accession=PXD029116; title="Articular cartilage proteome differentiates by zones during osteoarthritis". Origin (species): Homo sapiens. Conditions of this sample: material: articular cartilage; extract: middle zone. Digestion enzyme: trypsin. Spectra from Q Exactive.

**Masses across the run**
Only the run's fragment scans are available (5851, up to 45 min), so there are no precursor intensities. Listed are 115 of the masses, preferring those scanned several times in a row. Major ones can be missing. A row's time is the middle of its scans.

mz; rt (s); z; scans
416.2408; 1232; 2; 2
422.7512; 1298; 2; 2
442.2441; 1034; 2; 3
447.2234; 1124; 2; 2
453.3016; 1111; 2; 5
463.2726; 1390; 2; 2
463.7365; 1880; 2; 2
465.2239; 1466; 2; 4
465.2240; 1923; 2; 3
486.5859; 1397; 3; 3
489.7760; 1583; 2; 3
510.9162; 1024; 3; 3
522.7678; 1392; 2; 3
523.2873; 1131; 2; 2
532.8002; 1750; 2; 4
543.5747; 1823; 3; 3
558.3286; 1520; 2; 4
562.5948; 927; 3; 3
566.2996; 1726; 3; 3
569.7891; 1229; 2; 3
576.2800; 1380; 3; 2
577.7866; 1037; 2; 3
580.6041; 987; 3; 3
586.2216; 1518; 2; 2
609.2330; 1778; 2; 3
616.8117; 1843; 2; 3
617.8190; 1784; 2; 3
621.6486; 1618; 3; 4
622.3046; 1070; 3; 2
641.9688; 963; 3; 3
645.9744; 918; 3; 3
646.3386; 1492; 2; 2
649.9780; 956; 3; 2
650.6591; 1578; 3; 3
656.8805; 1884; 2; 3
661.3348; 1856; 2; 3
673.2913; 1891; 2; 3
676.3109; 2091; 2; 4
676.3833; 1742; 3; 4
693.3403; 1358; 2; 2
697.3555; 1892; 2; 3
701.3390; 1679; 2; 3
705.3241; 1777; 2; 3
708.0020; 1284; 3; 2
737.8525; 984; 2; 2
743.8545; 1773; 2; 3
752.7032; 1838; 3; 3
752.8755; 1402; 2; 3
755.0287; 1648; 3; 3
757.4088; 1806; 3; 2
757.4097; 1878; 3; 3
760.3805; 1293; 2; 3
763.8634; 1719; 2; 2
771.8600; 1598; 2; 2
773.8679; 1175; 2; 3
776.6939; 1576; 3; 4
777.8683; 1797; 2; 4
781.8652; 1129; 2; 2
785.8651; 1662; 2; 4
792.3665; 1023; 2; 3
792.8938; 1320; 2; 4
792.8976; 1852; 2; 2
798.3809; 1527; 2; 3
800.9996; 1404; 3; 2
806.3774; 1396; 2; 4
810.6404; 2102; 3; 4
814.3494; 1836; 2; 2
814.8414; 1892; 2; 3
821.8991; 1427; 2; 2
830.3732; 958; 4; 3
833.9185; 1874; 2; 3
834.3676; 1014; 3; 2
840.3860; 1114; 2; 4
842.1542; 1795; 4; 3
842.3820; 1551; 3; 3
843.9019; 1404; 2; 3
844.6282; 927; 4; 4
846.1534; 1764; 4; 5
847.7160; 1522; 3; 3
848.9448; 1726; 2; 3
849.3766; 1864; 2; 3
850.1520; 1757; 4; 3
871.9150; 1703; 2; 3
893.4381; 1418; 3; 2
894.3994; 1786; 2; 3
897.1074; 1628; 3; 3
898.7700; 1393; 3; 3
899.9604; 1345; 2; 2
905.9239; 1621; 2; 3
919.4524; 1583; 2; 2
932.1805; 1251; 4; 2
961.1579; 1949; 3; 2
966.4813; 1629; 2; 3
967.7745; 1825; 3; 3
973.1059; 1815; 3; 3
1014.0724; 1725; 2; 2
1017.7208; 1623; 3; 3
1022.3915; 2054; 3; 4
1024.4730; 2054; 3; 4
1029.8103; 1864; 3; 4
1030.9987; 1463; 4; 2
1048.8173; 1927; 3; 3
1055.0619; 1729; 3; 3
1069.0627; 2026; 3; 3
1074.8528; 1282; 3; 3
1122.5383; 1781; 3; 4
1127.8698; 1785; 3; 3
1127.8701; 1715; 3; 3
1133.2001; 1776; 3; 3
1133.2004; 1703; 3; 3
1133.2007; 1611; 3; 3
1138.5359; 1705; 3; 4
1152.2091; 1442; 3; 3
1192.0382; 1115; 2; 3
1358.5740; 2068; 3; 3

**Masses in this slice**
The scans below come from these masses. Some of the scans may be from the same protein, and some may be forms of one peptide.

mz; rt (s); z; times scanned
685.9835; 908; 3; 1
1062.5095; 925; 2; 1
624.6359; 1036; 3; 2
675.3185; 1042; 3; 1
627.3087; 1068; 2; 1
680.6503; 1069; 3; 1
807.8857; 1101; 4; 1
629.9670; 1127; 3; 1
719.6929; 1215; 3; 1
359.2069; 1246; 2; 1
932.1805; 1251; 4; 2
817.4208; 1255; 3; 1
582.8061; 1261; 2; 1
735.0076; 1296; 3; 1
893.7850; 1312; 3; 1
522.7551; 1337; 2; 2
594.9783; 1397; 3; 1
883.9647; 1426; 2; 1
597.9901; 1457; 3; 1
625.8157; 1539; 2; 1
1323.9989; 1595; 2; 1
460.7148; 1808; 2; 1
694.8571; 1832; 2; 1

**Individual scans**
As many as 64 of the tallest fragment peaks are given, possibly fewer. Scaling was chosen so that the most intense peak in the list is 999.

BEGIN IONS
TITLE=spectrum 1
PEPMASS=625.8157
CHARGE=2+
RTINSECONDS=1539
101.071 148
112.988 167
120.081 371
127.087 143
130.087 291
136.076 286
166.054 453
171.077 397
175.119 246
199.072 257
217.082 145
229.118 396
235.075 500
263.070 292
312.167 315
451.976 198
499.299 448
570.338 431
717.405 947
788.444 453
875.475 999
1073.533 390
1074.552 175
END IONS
Top candidate: IDM(ox)SAFAGLGPR
Assignment confidence: 99%
Source protein: Collagen alpha-1(II) chain (COL2A1, P02458)
Peak identities: y9 = 875.475; y7 = 717.405; int M(ox)S = 235.075; y8 = 788.444; y5 = 499.299; y6 = 570.338; b2 = 229.118; y11-CH4SO = 1073.533; immonium F = 120.081; y3-NH3 = 312.167; int DM(ox) = 263.070; y1 = 175.119

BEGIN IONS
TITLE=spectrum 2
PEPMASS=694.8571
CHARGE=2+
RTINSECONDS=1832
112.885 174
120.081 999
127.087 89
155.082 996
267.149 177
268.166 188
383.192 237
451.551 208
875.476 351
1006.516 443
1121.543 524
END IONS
Top candidate: PGIDMSAFAGLGPR
Assignment confidence: 90%
Source protein: Collagen alpha-1(II) chain (COL2A1, P02458)
Peak identities: immonium F = 120.081; b2 = 155.082; y11 = 1121.543; y10 = 1006.516; y9 = 875.476; b4 = 383.192; b3 = 268.166; a2 = 127.087

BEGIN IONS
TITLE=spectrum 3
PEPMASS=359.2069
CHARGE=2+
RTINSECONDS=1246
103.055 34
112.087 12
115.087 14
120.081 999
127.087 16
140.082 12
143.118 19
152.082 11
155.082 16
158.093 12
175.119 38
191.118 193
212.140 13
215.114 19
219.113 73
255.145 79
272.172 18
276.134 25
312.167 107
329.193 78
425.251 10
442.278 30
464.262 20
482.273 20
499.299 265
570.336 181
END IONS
Compared with scan 1, this peptide measures about 533.22 Da lighter. Shared peaks include that scan's y1, y5 and y6.
Top candidate: FAGLGPR
Assignment confidence: 99%
Source protein: Collagen alpha-1(II) chain (COL2A1, P02458)
Peak identities: immonium F = 120.081; y5 = 499.299; a2 = 191.118; y6 = 570.336; y3-NH3 = 312.167; y2-NH3 = 255.145; y3 = 329.193; b2 = 219.113; y1 = 175.119; y4 = 442.278; b3 = 276.134; y5-NH3 = 482.273; y2 = 272.172; int GP = 155.082; int GP-CO = 127.087; y1-NH3 = 158.093; immonium R-NH3 = 112.087; y4-NH3 = 425.251

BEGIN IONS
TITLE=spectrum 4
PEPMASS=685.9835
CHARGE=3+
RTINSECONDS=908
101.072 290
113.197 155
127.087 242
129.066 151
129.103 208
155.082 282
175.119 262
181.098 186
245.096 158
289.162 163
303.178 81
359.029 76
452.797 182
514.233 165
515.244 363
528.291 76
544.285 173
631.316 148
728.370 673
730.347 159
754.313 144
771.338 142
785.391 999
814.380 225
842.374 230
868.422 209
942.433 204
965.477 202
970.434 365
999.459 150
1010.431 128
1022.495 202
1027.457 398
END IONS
Top candidate: QGDRGEAGAQGPM(ox)GPSGP(ox)AGAR
Assignment confidence: 35%
Other contenders: QGDRGEAGAQGP(ox)MGPSGP(ox)AGAR 30%; anything else 35%
Source protein: Collagen alpha-1(II) chain (COL2A1, P02458), if the peptide is right
Peak identities, taking the likeliest candidate: y9 = 785.391; y8 = 728.370; b11 = 1027.457; b10 = 970.434; y11++ = 515.244; a1 = 101.072; int GP = 155.082; y1 = 175.119; int GP-CO = 127.087; b9 = 842.374; a9 = 814.380; y11-CH4SO = 965.477; y12-CH4SO = 1022.495; y6 = 544.285; b5 = 514.233; int PM(ox) = 245.096; int AG = 129.066; a11 = 999.459; y7 = 631.316; b8-NH3 = 754.313; b8 = 771.338; b11-NH3 = 1010.431; y3 = 303.178

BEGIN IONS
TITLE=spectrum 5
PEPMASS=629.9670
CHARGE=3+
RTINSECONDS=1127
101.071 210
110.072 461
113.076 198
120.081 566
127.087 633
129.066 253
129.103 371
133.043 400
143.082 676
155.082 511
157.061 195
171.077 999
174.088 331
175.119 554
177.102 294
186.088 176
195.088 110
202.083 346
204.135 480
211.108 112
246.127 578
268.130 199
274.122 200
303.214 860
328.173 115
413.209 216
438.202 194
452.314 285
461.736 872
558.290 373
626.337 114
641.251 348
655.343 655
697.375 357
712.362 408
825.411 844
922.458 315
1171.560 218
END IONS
Top candidate: VGPP(ox)GSNGNP(ox)GPP(ox)GPP(ox)GPSGK
Assignment confidence: 30%
Other contenders: anything else 70%
Source protein: Collagen alpha-1(II) chain (COL2A1, P02458), if the peptide is right
Peak identities: y10++ = 461.736; y9 = 825.411; y7 = 655.343; y2 = 204.135; y8 = 712.362; y6 = 558.290; a2 = 129.103; y10 = 922.458; y9++ = 413.209; int GPP(ox) = 268.130; int P(ox)GPP(ox)G = 438.202; y7++ = 328.173

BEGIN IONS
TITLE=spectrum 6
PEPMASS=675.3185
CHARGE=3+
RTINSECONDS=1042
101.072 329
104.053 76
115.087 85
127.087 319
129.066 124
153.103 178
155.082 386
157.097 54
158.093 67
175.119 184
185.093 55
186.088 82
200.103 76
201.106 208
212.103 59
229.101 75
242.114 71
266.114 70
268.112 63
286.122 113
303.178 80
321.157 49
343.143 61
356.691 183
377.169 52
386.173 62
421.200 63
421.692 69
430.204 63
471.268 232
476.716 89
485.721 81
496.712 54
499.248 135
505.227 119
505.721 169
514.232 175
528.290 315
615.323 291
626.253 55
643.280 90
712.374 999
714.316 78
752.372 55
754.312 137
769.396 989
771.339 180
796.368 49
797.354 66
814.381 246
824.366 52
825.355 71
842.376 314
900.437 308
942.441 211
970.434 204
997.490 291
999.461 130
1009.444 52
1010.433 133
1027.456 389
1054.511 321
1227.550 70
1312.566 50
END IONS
Top candidate: QGDRGEAGAQGPMGPSGPAGAR
Assignment confidence: 99%
Source protein: Collagen alpha-1(II) chain (COL2A1, P02458)
Peak identities: y8 = 712.374; y9 = 769.396; b11 = 1027.456; int GP = 155.082; a1 = 101.072; y12 = 1054.511; int GP-CO = 127.087; y6 = 528.290; b9 = 842.376; y10 = 900.437; y11 = 997.490; y7 = 615.323; a9 = 814.381; y5 = 471.268; a10 = 942.441; int PM-CO = 201.106; b10 = 970.434; y1 = 175.119; y8++ = 356.691; b8 = 771.339; b5 = 514.232; b11-NH3++ = 505.721; b8-NH3 = 754.312; y11++ = 499.248; b11-NH3 = 1010.433; a11 = 999.461; int AG = 129.066; b11-H2O++ = 505.227; int GPM = 286.122; b6 = 643.280; b10-H2O++ = 476.716; b2 = 186.088; b10++ = 485.721; y3 = 303.178; b7 = 714.316; immonium M = 104.053; int AQ = 200.103; int PM = 229.101; b9-NH3 = 825.355; int GPS = 242.114; b9++ = 421.692; a2 = 158.093; b8++ = 386.173; int GPMG = 343.143; int PS = 185.093; y9-NH3 = 752.372; b6-NH3 = 626.253; int PS-CO = 157.097; b9-H2O = 824.366; b8-H2O++ = 377.169; b11-H2O = 1009.444; b14 = 1312.566

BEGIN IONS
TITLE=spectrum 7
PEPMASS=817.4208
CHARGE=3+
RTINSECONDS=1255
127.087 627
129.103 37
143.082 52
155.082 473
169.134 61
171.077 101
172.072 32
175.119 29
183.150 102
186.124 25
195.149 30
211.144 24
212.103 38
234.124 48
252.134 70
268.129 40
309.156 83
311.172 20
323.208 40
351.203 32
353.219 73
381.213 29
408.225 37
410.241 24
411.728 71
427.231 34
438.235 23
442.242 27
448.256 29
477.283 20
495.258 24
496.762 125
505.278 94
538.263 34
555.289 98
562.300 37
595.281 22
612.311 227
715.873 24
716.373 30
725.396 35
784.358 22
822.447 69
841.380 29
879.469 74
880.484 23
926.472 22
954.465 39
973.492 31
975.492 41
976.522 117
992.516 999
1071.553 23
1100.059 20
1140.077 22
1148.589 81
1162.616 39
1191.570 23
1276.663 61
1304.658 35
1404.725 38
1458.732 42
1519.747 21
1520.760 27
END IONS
Top candidate: GPPGPVGPSGKDGANGIP(ox)GPIGP(ox)P(ox)GPR
Assignment confidence: 65%
Other contenders: anything else 35%
Source protein: Collagen alpha-1(II) chain (COL2A1, P02458), if the peptide is right
Peak identities: y10 = 992.516; a2 = 127.087; b2 = 155.082; y6 = 612.311; y10++ = 496.762; int PI-CO = 183.150; int P(ox)G = 171.077; y5 = 555.289; b6 = 505.278; b4 = 309.156; y25++ = 1148.589; y9 = 879.469; y8++ = 411.728; b3 = 252.134; y8 = 822.447; y13 = 1276.663; int P(ox)G-CO = 143.082; b3-H2O = 234.124; b17 = 1458.732; y10-NH3 = 975.492; int P(ox)GP = 268.129; y12 = 1162.616; y15 = 1404.725; int PGPVG = 408.225; b7 = 562.300; y7 = 725.396; y5-NH3 = 538.263; int NG = 172.072; int PGPV = 351.203; y21++ = 973.492; y1 = 175.119; int PPGPV = 448.256; int IP(ox)GP = 381.213; y4 = 442.242; y16 13C = 1520.760; int GK = 186.124; int PVGPSG = 495.258; int PI = 211.144; y23++ = 1071.553; int PVGPS = 438.235; y25-NH3++ = 1140.077; y6-NH3 = 595.281; y16 = 1519.747; int GPVG = 311.172; a6 = 477.283; y24++ = 1100.059

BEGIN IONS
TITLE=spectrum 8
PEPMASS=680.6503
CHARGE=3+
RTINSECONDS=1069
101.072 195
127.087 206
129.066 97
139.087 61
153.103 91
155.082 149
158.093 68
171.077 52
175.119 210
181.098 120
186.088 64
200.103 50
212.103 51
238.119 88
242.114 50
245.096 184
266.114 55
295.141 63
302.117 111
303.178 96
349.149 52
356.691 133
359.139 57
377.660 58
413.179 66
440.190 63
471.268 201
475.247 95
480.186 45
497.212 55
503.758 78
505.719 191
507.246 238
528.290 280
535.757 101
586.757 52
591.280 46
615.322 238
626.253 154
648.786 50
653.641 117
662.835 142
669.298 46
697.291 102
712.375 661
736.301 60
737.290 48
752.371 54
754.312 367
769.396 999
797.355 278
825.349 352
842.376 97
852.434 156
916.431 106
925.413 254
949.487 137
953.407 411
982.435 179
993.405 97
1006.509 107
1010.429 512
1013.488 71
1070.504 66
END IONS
Compared with scan 6, the neutral mass is about 16.00 Da heavier. Shared peaks include that scan's y1, y3, y5, y6, y7, y8, y8++ and y9. Moved by the same mass, divided by the ion's charge: that scan's y10 to 916.431, y11 to 1013.488, y11++ to 507.246, y12 to 1070.504.
Top candidate: QGDRGEAGAQGPM(ox)GPSGPAGAR
Assignment confidence: 99%
Source protein: Collagen alpha-1(II) chain (COL2A1, P02458)
Peak identities: y9 = 769.396; y8 = 712.375; b11-NH3 = 1010.429; b10-NH3 = 953.407; b8-NH3 = 754.312; b9-NH3 = 825.349; y6 = 528.290; y11++ = 507.246; y7 = 615.322; y1 = 175.119; int GP-CO = 127.087; y5 = 471.268; a1 = 101.072; b11-NH3++ = 505.719; int PM(ox) = 245.096; y10-CH4SO = 852.434; b6-NH3 = 626.253; int GP = 155.082; y11-CH4SO = 949.487; y8++ = 356.691; int GPM(ox) = 302.117; y12-CH4SO = 1006.509; y10 = 916.431; b7-NH3 = 697.291; y12++ = 535.757; b9 = 842.376; int AG = 129.066; y3 = 303.178; y11-CH4SO++ = 475.247; y12-CH4SO++ = 503.758; y11 = 1013.488; a2 = 158.093; b9-NH3++ = 413.179; y12 = 1070.504; b2 = 186.088; b4-NH3 = 440.190; b8-NH3++ = 377.660; int GPM(ox)G = 359.139; b5-NH3 = 497.212; y9-NH3 = 752.371; b7-NH3++ = 349.149; int AQ = 200.103; int GPS = 242.114

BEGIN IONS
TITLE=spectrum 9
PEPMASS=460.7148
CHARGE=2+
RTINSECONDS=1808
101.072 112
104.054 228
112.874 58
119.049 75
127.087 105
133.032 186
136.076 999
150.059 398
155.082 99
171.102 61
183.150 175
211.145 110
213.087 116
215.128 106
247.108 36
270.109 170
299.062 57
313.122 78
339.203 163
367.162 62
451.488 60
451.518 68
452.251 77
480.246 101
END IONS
Top candidate: GPDPLQYM
Assignment confidence: 99%
Source protein: Collagen alpha-1(II) chain (COL2A1, P02458)
Peak identities: immonium Y = 136.076; y1 = 150.059; immonium M = 104.054; int PL-CO = 183.150; b3 = 270.109; int PLQ = 339.203; int PD = 213.087; immonium Q = 101.072; int PL = 211.145; a2 = 127.087; b5 = 480.246; b2 = 155.082; y2 = 313.122; a5 = 452.251; b4 = 367.162

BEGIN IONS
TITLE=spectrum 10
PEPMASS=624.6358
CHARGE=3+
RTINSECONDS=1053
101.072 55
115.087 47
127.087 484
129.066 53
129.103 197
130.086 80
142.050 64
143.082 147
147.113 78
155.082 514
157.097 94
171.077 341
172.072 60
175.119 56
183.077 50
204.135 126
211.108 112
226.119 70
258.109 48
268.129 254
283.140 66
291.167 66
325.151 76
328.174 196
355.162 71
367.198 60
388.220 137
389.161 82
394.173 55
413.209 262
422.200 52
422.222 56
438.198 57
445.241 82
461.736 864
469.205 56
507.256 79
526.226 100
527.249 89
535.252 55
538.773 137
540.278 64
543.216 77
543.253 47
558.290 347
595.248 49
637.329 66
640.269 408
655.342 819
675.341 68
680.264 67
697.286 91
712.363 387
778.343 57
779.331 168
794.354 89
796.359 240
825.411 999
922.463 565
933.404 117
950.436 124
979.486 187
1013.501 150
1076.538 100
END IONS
Top candidate: VGPP(ox)GSNGNPGPP(ox)GPP(ox)GPSGK
Assignment confidence: 70%
Other contenders: anything else 30%
Source protein: Collagen alpha-1(II) chain (COL2A1, P02458), if the peptide is right
Peak identities: y9 = 825.411; y10++ = 461.736; y7 = 655.342; y10 = 922.463; int GP = 155.082; int GP-CO = 127.087; y8 = 712.363; y6 = 558.290; int P(ox)G = 171.077; y9++ = 413.209; int GPP(ox) = 268.129; b9 = 796.359; a2 = 129.103; y7++ = 328.174; y11 = 979.486; b9-NH3 = 779.331; int P(ox)G-CO = 143.082; y12++ = 538.773; y4 = 388.220; y2 = 204.135; b11 = 950.436; b11-NH3 = 933.404; int PP(ox) = 211.108; int PP(ox)GSNG = 526.226; y12 = 1076.538; b2 = 157.097; y5 = 445.241; y1-NH3 = 130.086; y1 = 147.113; int P(ox)GSNGN = 543.216; int GPP(ox)G = 325.151; int PP(ox)GS = 355.162; y3 = 291.167; y7-H2O = 637.329; y6-H2O = 540.278; b4 = 367.198; int NG = 172.072; b9-H2O = 778.343; int P(ox)GPP(ox)G = 438.198; int PP(ox)GSN = 469.205; int PP(ox)GPP(ox)G = 535.252; int PGPP(ox)G = 422.200; int P(ox)GS = 258.109

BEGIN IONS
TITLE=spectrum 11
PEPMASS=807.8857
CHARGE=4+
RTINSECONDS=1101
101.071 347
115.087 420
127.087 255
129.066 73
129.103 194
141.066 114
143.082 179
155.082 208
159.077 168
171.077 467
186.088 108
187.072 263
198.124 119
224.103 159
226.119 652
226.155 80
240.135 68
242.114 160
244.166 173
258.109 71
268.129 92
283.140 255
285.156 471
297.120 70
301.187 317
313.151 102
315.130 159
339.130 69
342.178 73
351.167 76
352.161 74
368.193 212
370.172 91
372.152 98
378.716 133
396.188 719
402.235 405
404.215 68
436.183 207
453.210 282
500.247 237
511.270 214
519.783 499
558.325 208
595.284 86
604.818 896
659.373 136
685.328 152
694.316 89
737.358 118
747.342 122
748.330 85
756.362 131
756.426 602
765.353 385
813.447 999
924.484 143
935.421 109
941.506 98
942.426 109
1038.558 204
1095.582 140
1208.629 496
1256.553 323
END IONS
Top candidate: GEQGEAGQKGDAGAP(ox)GPQGPSGAP(ox)GPQGPTGVTGPK
Assignment confidence: 30%
Other contenders: anything else 70%
Source protein: Collagen alpha-1(II) chain (COL2A1, P02458), if the peptide is right
Peak identities: y9 = 813.447; y13++ = 604.818; int P(ox)GPQ = 396.188; int PQ = 226.119; y8 = 756.426; y11++ = 519.783; y13 = 1208.629; int P(ox)G = 171.077; y4 = 402.235; immonium Q = 101.071; b14 = 1256.553; y3 = 301.187; int P(ox)GPQG = 453.210; b2 = 187.072; int GP-CO = 127.087; int GPQ = 283.140; y11-NH3++ = 511.270; y6 = 558.325; int GP = 155.082; y11 = 1038.558; y1-H2O = 129.103; int P(ox)G-CO = 143.082; y2 = 244.166; a2 = 159.077; int GAP(ox) = 242.114; b3 = 315.130; y10-NH3 = 924.484; y12 = 1095.582; y7 = 659.373; y8++ = 378.716; int PQ-CO = 198.124; b10 = 942.426; int QG = 186.088; int AGAP(ox) = 313.151; b4 = 372.152; y10 = 941.506; int P(ox)GP = 268.129; int QGPS = 370.172; y2-H2O = 226.155; int AG = 129.066; int EQ = 258.109; b3-H2O = 297.120

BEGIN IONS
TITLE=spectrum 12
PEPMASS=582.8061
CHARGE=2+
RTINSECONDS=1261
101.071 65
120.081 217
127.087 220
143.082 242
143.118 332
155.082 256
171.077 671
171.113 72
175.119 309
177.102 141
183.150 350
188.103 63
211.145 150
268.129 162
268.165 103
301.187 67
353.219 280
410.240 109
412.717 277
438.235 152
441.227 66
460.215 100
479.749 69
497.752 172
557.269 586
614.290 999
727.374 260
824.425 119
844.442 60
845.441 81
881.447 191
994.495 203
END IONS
Top candidate: GLP(ox)GPLGPP(ox)GDR
Assignment confidence: 75%
Other contenders: anything else 25%
Source protein: Collagen alpha-3(IX) chain (COL9A3, Q14050), if the peptide is right
Peak identities: y6 = 614.290; int P(ox)G = 171.077; y5 = 557.269; int PL-CO = 183.150; a2 = 143.118; y1 = 175.119; y8++ = 412.717; y7 = 727.374; int GP = 155.082; int P(ox)G-CO = 143.082; int GP-CO = 127.087; y10 = 994.495; y9 = 881.447; y10++ = 497.752; int P(ox)GP = 268.129; b5 = 438.235; int PL = 211.145; y8 = 824.425; a5 = 410.240; int GPL = 268.165; y4 = 460.215; b2 = 171.113; y9++ = 441.227

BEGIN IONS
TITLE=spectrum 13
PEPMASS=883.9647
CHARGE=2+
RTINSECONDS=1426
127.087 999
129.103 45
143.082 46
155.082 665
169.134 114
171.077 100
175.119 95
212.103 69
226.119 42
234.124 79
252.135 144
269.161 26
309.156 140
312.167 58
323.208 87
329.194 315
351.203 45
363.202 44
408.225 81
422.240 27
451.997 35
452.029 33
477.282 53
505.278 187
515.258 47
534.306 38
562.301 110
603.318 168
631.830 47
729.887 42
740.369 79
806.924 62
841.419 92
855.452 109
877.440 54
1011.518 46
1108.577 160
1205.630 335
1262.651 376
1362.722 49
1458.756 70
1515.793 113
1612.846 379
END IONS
Top candidate: GPPGPVGPPGLTGPAGEPGR
Assignment confidence: 99%
Source protein: Collagen alpha-1(II) chain (COL2A1, P02458)
Peak identities: a2 = 127.087; b2 = 155.082; y18 = 1612.846; y14 = 1262.651; y13 = 1205.630; y3 = 329.194; b6 = 505.278; y13++ = 603.318; y12 = 1108.577; b3 = 252.135; b4 = 309.156; y17 = 1515.793; b7 = 562.301; y19++ = 855.452; y1 = 175.119; y9 = 841.419; int PGPVG = 408.225; b3-H2O = 234.124; y8 = 740.369; y18++ = 806.924; y3-NH3 = 312.167; a6 = 477.282; y5 = 515.258; y14++ = 631.830; y11 = 1011.518; int PGPV = 351.203; y16++ = 729.887; int GPA = 226.119; a7 = 534.306

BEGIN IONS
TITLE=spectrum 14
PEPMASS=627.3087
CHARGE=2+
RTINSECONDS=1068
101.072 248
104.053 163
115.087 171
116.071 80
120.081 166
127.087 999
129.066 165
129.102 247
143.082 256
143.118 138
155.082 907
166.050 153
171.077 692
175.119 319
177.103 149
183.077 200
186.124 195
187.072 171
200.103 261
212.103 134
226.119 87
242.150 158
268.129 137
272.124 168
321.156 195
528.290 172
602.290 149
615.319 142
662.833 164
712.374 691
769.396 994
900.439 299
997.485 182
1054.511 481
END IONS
Compared with scan 6, the neutral mass is about 770.33 Da lighter. Recurring here: that scan's y1, y6, y7, y8, y9, y10, y11 and y12. Shifted by that mass: scan 6's b10 to 200.103 (b2 here).
Top candidate: AQGPMGPSGPAGAR
Assignment confidence: 99%
Source protein: Collagen alpha-1(II) chain (COL2A1, P02458)
Peak identities: y9 = 769.396; y8 = 712.374; y12 = 1054.511; y1 = 175.119; y10 = 900.439; b2 = 200.103; immonium Q = 101.072; b2-NH3 = 183.077; y11 = 997.485; y6 = 528.290; immonium M = 104.053; y7 = 615.319; int GPA = 226.119

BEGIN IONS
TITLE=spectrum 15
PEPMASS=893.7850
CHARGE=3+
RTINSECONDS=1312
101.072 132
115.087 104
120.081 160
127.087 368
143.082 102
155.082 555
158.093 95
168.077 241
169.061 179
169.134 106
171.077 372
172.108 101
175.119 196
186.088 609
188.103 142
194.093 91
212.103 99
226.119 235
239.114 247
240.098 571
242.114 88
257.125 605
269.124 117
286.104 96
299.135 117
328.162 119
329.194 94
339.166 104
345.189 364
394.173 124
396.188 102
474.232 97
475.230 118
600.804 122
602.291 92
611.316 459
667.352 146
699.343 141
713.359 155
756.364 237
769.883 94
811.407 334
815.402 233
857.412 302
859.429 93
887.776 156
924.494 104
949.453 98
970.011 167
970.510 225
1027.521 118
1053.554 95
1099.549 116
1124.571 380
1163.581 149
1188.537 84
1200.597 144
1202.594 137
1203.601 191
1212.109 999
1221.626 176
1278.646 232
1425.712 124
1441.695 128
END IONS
Top candidate: QGAPGASGDRGPPGPVGPPGLTGPAGEP(ox)GR
Assignment confidence: 75%
Other contenders: anything else 25%
Source protein: Collagen alpha-1(II) chain (COL2A1, P02458), if the peptide is right
Peak identities: y27++ = 1212.109; b2 = 186.088; b3 = 257.125; b3-NH3 = 240.098; int PG = 155.082; y13++ = 611.316; y12 = 1124.571; int P(ox)G = 171.077; int PG-CO = 127.087; y3 = 345.189; y9 = 857.412; b3-H2O = 239.114; b2-H2O = 168.077; y8 = 756.364; int GAP = 226.119; y14 = 1278.646; y21++ 13C = 970.510; y1 = 175.119; b2-NH3 = 169.061; y13 = 1221.626; y21++ = 970.011; prec-H2O+++ = 887.776; y26++ = 1163.581; y7 = 699.343; a1 = 101.072; b17-NH3 = 1441.695; b5-NH3 = 394.173; y3-NH3 = 328.162; y11 = 1027.521; y24++ = 1099.549; int P(ox)G-CO = 143.082; y4 = 474.232; a2 = 158.093; y6 = 602.291; b14-NH3 = 1188.537

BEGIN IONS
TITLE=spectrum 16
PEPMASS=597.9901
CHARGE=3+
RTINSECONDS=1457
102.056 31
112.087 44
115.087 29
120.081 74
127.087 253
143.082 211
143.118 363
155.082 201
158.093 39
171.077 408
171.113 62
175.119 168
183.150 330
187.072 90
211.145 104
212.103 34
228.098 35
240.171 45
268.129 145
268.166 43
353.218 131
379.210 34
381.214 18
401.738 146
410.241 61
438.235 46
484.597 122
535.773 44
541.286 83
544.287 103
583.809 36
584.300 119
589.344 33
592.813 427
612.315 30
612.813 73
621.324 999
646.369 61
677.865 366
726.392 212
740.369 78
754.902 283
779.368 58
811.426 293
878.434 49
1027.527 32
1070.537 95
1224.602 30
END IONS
Top candidate: GLP(ox)GPLGPP(ox)GDRGPIGFR
Assignment confidence: 75%
Other contenders: anything else 25%
Source protein: Collagen alpha-3(IX) chain (COL9A3, Q14050), if the peptide is right
Peak identities: y12++ = 621.324; y11++ = 592.813; int P(ox)G = 171.077; y13++ = 677.865; a2 = 143.118; int PL-CO = 183.150; y16++ = 811.426; y15++ = 754.902; int GP-CO = 127.087; y14++ = 726.392; int P(ox)G-CO = 143.082; int GP = 155.082; y1 = 175.119; y7++ = 401.738; int P(ox)GP = 268.129; y11-NH3++ = 584.300; int PL = 211.145; y10++ = 544.287; y10-NH3 = 1070.537; y16+++ = 541.286; immonium F = 120.081; y12-NH3++ = 612.813; b2 = 171.113; y6 = 646.369; a5 = 410.241; b5 = 438.235; y10-NH3++ = 535.773; immonium R-NH3 = 112.087; int GPL = 268.166; y1-NH3 = 158.093; y11-H2O++ = 583.809; y3 = 379.210; y5 = 589.344; y12-NH3 = 1224.602; y12-H2O++ = 612.315; int LP(ox)GP = 381.214

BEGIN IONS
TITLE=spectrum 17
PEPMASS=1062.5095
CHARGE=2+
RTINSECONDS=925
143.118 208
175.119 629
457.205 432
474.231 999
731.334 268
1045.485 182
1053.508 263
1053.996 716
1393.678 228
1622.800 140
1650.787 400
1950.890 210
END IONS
Top candidate: GIQGPQGP(ox)RGDKGEAGEP(ox)GER
Assignment confidence: 20%
Other contenders: GIQGP(ox)QGPRGDKGEAGEP(ox)GER 20%; anything else 60%
Source protein: Collagen alpha-1(II) chain (COL2A1, P02458), if the peptide is right
Peak identities, taking the likeliest candidate: y4 = 474.231; prec-NH3++ = 1053.996; y1 = 175.119; y4-NH3 = 457.205; b17 = 1650.787; y7 = 731.334; prec-H2O++ = 1053.508; b14 = 1393.678; a2 = 143.118; y10 = 1045.485; a17 = 1622.800

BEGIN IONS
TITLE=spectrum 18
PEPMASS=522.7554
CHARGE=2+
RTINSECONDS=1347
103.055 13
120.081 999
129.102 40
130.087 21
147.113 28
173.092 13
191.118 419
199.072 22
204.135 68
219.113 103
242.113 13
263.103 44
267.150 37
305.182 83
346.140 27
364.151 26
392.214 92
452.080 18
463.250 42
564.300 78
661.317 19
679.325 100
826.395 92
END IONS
Top candidate: AFFDTASTGK
Assignment confidence: 99%
Source protein: Fibrinogen alpha chain (FGA, P02671)
Peak identities: immonium F = 120.081; a2 = 191.118; b2 = 219.113; y7 = 679.325; y4 = 392.214; y8 = 826.395; y3 = 305.182; y6 = 564.300; y2 = 204.135; int FD = 263.103; y5 = 463.250; y1-H2O = 129.102; y1 = 147.113; int FDT-H2O = 346.140; int FDT = 364.151; y1-NH3 = 130.087; y7-H2O = 661.317; int TA = 173.092

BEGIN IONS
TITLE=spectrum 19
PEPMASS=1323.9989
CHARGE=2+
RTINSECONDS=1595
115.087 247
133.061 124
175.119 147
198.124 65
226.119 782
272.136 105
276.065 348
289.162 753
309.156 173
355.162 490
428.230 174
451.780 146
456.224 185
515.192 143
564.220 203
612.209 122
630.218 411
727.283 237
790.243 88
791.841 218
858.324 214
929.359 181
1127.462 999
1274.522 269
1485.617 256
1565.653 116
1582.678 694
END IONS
Top candidate: DC(cam)PQEC(cam)DC(cam)PPNFPTAMYC(cam)DNR
Assignment confidence: 99%
Source protein: Fibromodulin (FMOD, Q06828)
Peak identities: y9 = 1127.462; int PQ = 226.119; y2 = 289.162; y13 = 1582.678; int PQE = 355.162; b5 = 630.218; b2 = 276.065; y10 = 1274.522; y12 = 1485.617; y5 = 727.283; y13++ = 791.841; y6 = 858.324; y4 = 564.220; int PPNF = 456.224; y7 = 929.359; int PPN = 309.156; y1 = 175.119; int C(cam)PQE = 515.192; b5-H2O = 612.209; y13-NH3 = 1565.653; y2-NH3 = 272.136; b6 = 790.243; int PQ-CO = 198.124

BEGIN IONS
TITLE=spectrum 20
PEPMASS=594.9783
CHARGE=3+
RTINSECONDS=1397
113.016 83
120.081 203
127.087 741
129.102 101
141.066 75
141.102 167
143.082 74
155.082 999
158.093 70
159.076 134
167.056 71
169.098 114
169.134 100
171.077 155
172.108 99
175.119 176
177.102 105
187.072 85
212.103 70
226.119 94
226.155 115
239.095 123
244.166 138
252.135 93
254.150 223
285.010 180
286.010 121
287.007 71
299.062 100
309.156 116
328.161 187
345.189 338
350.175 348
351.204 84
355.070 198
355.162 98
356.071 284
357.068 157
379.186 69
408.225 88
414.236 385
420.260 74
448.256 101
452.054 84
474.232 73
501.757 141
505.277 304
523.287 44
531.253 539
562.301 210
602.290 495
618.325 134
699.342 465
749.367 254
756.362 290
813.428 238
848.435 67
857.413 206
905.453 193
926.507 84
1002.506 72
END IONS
Against scan 13, the neutral mass is about 16.00 Da heavier. Recurring here: scan 13's b2, b3, b4, b6, b7 and y1. Moved by the same mass: that scan's y3 to 345.189, y5 to 531.253, y8 to 756.362, y9 to 857.413.
Top candidate: GPPGPVGPPGLTGPAGEP(ox)GR
Assignment confidence: 75%
Other contenders: anything else 25%
Source protein: Collagen alpha-1(II) chain (COL2A1, P02458), if the peptide is right
Peak identities: b2 = 155.082; a2 = 127.087; y5 = 531.253; y6 = 602.290; y7 = 699.342; y7++ = 350.175; y3 = 345.189; b6 = 505.277; y8 = 756.362; b10 = 813.428; int GPV = 254.150; b7 = 562.301; y9 = 857.413; y3-NH3 = 328.161; y1 = 175.119; int PA-CO = 141.102; int P(ox)G = 171.077; int TG = 159.076; b4 = 309.156; int PA = 169.098; int PPGPV = 448.256; int PAGE = 355.162; int GPA = 226.119; b3 = 252.135; int PGPVG = 408.225; int GE = 187.072; b11 = 926.507; int PGPV = 351.204; int TG-H2O = 141.066; int P(ox)G-CO = 143.082; y4 = 474.232; y1-NH3 = 158.093; int PPGLTG = 523.287

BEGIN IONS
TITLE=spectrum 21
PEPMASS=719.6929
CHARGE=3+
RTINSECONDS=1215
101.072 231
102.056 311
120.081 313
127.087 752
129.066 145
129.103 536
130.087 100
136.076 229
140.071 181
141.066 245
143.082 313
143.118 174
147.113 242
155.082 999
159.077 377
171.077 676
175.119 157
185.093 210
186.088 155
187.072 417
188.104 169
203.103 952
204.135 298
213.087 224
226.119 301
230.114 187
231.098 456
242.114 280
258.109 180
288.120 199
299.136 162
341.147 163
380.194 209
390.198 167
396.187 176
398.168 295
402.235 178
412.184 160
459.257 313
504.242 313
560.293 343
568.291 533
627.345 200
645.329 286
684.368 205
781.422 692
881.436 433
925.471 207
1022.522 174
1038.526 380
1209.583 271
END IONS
Top candidate: GETGAVGAPGAPGPP(ox)GSPGPAGPTGK
Assignment confidence: 60%
Other contenders: GETGAVGAPGAP(ox)GPPGSPGPAGPTGK 10%; anything else 30%
Source protein: Collagen alpha-1(II) chain (COL2A1, P02458), if the peptide is right
Peak identities, taking the likeliest candidate: y9 = 781.422; y1-H2O = 129.103; y13++ = 568.291; b2 = 187.072; y12 = 1038.526; a2 = 159.077; y5 = 459.257; immonium E = 102.056; int GAP = 226.119; y2 = 204.135; b5-H2O = 398.168; y15++ = 645.329; int GSP = 242.114; y1 = 147.113; int PGAPG = 380.194; y11 = 925.471; y8 = 684.368; y7 = 627.345; b3 = 288.120; int TGA = 230.114; int P(ox)GS = 258.109; y4 = 402.235; int GSPG = 299.136; int P(ox)GSPG = 412.184; y1-NH3 = 130.087

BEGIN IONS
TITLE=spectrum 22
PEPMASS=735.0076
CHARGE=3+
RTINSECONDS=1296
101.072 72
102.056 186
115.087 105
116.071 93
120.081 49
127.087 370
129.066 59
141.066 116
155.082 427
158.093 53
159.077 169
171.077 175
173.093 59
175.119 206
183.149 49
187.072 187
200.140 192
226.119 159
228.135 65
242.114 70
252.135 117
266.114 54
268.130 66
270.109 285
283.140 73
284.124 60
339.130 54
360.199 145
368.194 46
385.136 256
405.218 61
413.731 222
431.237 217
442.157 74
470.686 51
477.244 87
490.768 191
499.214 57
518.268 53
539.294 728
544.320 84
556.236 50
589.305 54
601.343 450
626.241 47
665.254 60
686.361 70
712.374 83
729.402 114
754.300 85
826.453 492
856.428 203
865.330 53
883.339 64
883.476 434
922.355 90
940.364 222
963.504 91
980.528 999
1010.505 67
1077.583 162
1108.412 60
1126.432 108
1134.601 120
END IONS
Top candidate: GEPGDDGPSGAEGPPGPQGLAGQR
Assignment confidence: 99%
Source protein: Collagen alpha-1(II) chain (COL2A1, P02458)
Peak identities: y10 = 980.528; y11++ = 539.294; y8 = 826.453; y6 = 601.343; y9 = 883.476; int PG = 155.082; int PG-CO = 127.087; int PGD = 270.109; int PGDD = 385.136; b11 = 940.364; y8++ = 413.731; y4 = 431.237; y1 = 175.119; y10++ = 490.768; b2 = 187.072; immonium E = 102.056; a2 = 159.077; y11 = 1077.583; int PQ = 226.119; y3 = 360.199; y12 = 1134.601; int GPP = 252.135; y7 = 729.402; b13 = 1126.432; y10-NH3 = 963.504; b11-H2O = 922.355; int PPGPQ = 477.244; y5 = 544.320; y7-NH3 = 712.374; int PGDDG = 442.157; int GPQ = 283.140; immonium Q = 101.072; int GPS = 242.114; y8-NH3++ = 405.218; b3 = 284.124; b13-H2O = 1108.412; int GA = 129.066; int PSGAEG = 499.214; b3-H2O = 266.114; y1-NH3 = 158.093

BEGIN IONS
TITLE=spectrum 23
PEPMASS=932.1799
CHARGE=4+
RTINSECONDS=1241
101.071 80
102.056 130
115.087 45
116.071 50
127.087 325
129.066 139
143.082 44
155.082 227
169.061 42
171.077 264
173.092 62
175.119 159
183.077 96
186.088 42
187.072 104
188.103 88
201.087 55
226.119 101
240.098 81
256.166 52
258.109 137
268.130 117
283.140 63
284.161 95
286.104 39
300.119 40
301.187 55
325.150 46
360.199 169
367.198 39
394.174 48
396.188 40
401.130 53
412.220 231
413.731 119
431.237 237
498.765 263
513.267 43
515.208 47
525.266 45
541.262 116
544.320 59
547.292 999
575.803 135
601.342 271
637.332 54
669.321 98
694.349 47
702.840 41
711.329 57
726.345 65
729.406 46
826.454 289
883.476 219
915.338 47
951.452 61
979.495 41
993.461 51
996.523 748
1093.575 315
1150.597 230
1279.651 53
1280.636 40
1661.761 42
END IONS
Top candidate: AGEP(ox)GLQGPAGPP(ox)GEKGEP(ox)GDDGP(ox)SGAEGPP(ox)GPQGLAGQR
Assignment confidence: 25%
Other contenders: AGEP(ox)GLQGPAGP(ox)P(ox)GEKGEP(ox)GDDGPSGAEGPP(ox)GPQGLAGQR 10%; anything else 65%
Source protein: Collagen alpha-1(II) chain (COL2A1, P02458), if the peptide is right
Peak identities, taking the likeliest candidate: y11++ = 547.292; y10 = 996.523; int GP-CO = 127.087; y11 = 1093.575; y8 = 826.454; y6 = 601.342; int P(ox)G = 171.077; y10++ = 498.765; y4 = 431.237; int P(ox)GLQ = 412.220; y12 = 1150.597; int GP = 155.082; y9 = 883.476; y3 = 360.199; y1 = 175.119; b2 = 129.066; b3 = 258.109; y12++ = 575.803; immonium E = 102.056; y8++ = 413.731; int GPP(ox) = 268.130; b6 = 541.262; int GE = 187.072; int PQ = 226.119; b7 = 669.321; int P(ox)S-H2O = 183.077; int P(ox)GL = 284.161; b3-H2O = 240.098; a2 = 101.071; b8 = 726.345; int QGP = 283.140; int P(ox)S-CO = 173.092; b11 = 951.452; y5 = 544.320; int P(ox)S = 201.087; y13 = 1279.651; int P(ox)GDD = 401.130; int P(ox)SGAEG = 515.208; int GPP(ox)G = 325.150; y7 = 729.406; int PP(ox)GEK = 525.266; int P(ox)G-CO = 143.082; a6 = 513.267; int QG = 186.088; int GE-H2O = 169.061; y10-NH3 = 979.495; int GEP(ox) = 300.119; int P(ox)GPQ = 396.188; int P(ox)GD = 286.104

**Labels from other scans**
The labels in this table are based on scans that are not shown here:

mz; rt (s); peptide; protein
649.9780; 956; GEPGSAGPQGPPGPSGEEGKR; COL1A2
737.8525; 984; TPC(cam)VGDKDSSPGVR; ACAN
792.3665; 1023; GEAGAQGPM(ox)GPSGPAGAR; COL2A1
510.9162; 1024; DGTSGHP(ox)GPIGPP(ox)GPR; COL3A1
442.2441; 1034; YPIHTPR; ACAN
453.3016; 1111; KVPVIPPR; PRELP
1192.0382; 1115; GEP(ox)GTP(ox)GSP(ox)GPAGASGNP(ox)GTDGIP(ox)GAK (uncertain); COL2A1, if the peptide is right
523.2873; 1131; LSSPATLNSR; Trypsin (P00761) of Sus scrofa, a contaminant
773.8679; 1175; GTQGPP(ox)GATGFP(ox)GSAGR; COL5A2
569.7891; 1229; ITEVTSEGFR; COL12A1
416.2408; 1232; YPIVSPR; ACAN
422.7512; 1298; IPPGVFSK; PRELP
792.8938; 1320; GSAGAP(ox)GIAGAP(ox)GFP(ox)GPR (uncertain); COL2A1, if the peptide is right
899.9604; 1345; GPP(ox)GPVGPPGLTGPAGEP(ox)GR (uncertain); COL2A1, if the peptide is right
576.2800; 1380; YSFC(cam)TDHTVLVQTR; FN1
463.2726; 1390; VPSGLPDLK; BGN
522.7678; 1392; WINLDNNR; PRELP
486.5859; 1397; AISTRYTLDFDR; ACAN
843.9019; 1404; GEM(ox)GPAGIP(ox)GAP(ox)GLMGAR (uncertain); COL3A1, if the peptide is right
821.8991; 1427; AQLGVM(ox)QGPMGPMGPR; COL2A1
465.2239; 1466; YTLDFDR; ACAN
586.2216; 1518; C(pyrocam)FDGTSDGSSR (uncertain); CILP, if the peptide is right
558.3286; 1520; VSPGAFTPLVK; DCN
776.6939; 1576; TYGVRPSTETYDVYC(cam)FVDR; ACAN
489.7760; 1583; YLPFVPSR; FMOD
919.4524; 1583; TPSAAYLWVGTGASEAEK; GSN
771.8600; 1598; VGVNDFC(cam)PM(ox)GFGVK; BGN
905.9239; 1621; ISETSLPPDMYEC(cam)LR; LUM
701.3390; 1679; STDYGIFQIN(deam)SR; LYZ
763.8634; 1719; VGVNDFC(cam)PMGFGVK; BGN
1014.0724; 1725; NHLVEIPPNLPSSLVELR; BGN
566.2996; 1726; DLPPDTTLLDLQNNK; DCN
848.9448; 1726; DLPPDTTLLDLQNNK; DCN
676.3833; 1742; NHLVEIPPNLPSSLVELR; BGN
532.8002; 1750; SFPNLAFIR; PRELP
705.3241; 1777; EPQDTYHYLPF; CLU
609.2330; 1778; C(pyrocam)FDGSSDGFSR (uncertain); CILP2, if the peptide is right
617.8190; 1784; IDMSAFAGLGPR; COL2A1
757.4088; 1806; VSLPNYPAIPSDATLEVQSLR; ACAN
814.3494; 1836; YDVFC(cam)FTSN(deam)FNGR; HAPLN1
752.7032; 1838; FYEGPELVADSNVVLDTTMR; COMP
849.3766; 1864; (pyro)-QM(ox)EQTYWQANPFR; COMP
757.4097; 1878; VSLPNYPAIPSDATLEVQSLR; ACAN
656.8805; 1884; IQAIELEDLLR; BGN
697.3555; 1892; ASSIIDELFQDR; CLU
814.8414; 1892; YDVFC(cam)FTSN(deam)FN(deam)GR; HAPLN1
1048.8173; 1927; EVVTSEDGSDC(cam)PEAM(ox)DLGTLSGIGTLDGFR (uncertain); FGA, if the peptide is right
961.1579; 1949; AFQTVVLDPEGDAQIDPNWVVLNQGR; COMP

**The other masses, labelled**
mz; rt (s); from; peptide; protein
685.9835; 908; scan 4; QGDRGEAGAQGPM(ox)GPSGP(ox)AGAR (only a guess); COL2A1, if the peptide is right
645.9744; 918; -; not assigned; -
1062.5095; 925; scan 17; GIQGPQGP(ox)RGDKGEAGEP(ox)GER (only a guess); COL2A1, if the peptide is right
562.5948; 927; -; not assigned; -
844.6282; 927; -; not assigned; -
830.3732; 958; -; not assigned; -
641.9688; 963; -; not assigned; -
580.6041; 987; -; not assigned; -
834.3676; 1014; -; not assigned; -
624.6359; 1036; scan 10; VGPP(ox)GSNGNPGPP(ox)GPP(ox)GPSGK (uncertain); COL2A1, if the peptide is right
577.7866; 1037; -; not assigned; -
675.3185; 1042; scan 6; QGDRGEAGAQGPMGPSGPAGAR; COL2A1
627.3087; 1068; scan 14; AQGPMGPSGPAGAR; COL2A1
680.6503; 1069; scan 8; QGDRGEAGAQGPM(ox)GPSGPAGAR; COL2A1
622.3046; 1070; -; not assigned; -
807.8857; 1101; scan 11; GEQGEAGQKGDAGAP(ox)GPQGPSGAP(ox)GPQGPTGVTGPK (only a guess); COL2A1, if the peptide is right
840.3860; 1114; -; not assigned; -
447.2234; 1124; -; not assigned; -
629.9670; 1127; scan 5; VGPP(ox)GSNGNP(ox)GPP(ox)GPP(ox)GPSGK (only a guess); COL2A1, if the peptide is right
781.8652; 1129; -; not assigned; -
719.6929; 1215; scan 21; GETGAVGAPGAPGPP(ox)GSPGPAGPTGK (uncertain); COL2A1, if the peptide is right
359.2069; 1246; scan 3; FAGLGPR; COL2A1
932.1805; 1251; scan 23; AGEP(ox)GLQGPAGPP(ox)GEKGEP(ox)GDDGP(ox)SGAEGPP(ox)GPQGLAGQR (only a guess); COL2A1, if the peptide is right
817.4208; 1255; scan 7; GPPGPVGPSGKDGANGIP(ox)GPIGP(ox)P(ox)GPR (uncertain); COL2A1, if the peptide is right
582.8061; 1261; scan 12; GLP(ox)GPLGPP(ox)GDR (uncertain); COL9A3, if the peptide is right
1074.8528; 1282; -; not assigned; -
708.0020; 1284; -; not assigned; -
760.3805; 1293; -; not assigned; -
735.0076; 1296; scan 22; GEPGDDGPSGAEGPPGPQGLAGQR; COL2A1
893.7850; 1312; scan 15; QGAPGASGDRGPPGPVGPPGLTGPAGEP(ox)GR (uncertain); COL2A1, if the peptide is right
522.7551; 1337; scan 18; AFFDTASTGK; FGA
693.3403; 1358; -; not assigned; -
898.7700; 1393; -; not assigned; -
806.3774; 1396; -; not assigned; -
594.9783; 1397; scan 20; GPPGPVGPPGLTGPAGEP(ox)GR (uncertain); COL2A1, if the peptide is right
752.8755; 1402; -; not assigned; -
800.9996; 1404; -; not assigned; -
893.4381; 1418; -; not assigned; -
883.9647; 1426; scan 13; GPPGPVGPPGLTGPAGEPGR; COL2A1
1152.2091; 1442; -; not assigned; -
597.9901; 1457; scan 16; GLP(ox)GPLGPP(ox)GDRGPIGFR (uncertain); COL9A3, if the peptide is right
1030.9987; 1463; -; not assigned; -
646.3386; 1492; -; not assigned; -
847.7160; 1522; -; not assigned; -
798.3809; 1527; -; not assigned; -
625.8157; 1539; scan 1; IDM(ox)SAFAGLGPR; COL2A1
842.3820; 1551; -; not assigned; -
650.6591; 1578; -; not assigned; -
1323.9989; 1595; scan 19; DC(cam)PQEC(cam)DC(cam)PPNFPTAMYC(cam)DNR; FMOD
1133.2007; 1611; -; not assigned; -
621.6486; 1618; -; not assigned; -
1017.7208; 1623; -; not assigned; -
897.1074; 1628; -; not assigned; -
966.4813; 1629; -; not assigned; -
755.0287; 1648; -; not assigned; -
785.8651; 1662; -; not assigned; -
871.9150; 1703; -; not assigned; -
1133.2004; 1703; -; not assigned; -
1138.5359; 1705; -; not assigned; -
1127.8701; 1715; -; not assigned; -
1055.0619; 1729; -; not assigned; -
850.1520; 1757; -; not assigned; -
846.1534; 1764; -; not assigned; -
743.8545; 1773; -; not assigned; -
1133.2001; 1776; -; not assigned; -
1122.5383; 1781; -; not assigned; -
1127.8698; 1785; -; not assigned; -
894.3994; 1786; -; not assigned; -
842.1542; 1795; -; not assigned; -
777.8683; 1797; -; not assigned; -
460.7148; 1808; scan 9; GPDPLQYM; COL2A1
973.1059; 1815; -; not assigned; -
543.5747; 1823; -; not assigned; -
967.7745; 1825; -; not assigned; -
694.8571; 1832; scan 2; PGIDMSAFAGLGPR; COL2A1
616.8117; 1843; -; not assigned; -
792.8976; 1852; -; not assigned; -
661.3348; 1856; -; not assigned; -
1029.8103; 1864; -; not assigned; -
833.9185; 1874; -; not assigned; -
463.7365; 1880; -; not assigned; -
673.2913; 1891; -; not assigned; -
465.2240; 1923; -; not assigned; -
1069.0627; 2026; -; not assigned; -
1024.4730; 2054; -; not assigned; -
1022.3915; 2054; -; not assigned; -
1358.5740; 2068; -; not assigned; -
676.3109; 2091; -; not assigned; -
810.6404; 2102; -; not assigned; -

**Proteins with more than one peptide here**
- Scans 1, 2, 3, 6, 8, 9, 13, 14 and 22: 8 peptides of Collagen alpha-1(II) chain (COL2A1, P02458). These scans cover residues 957-980, 1017-1036, 1085-1106, 1216-1229 and 1232-1239 of its 1487 residues. Scans 4, 5, 7, 10, 11, 15, 17, 20, 21 and 23 may belong here too.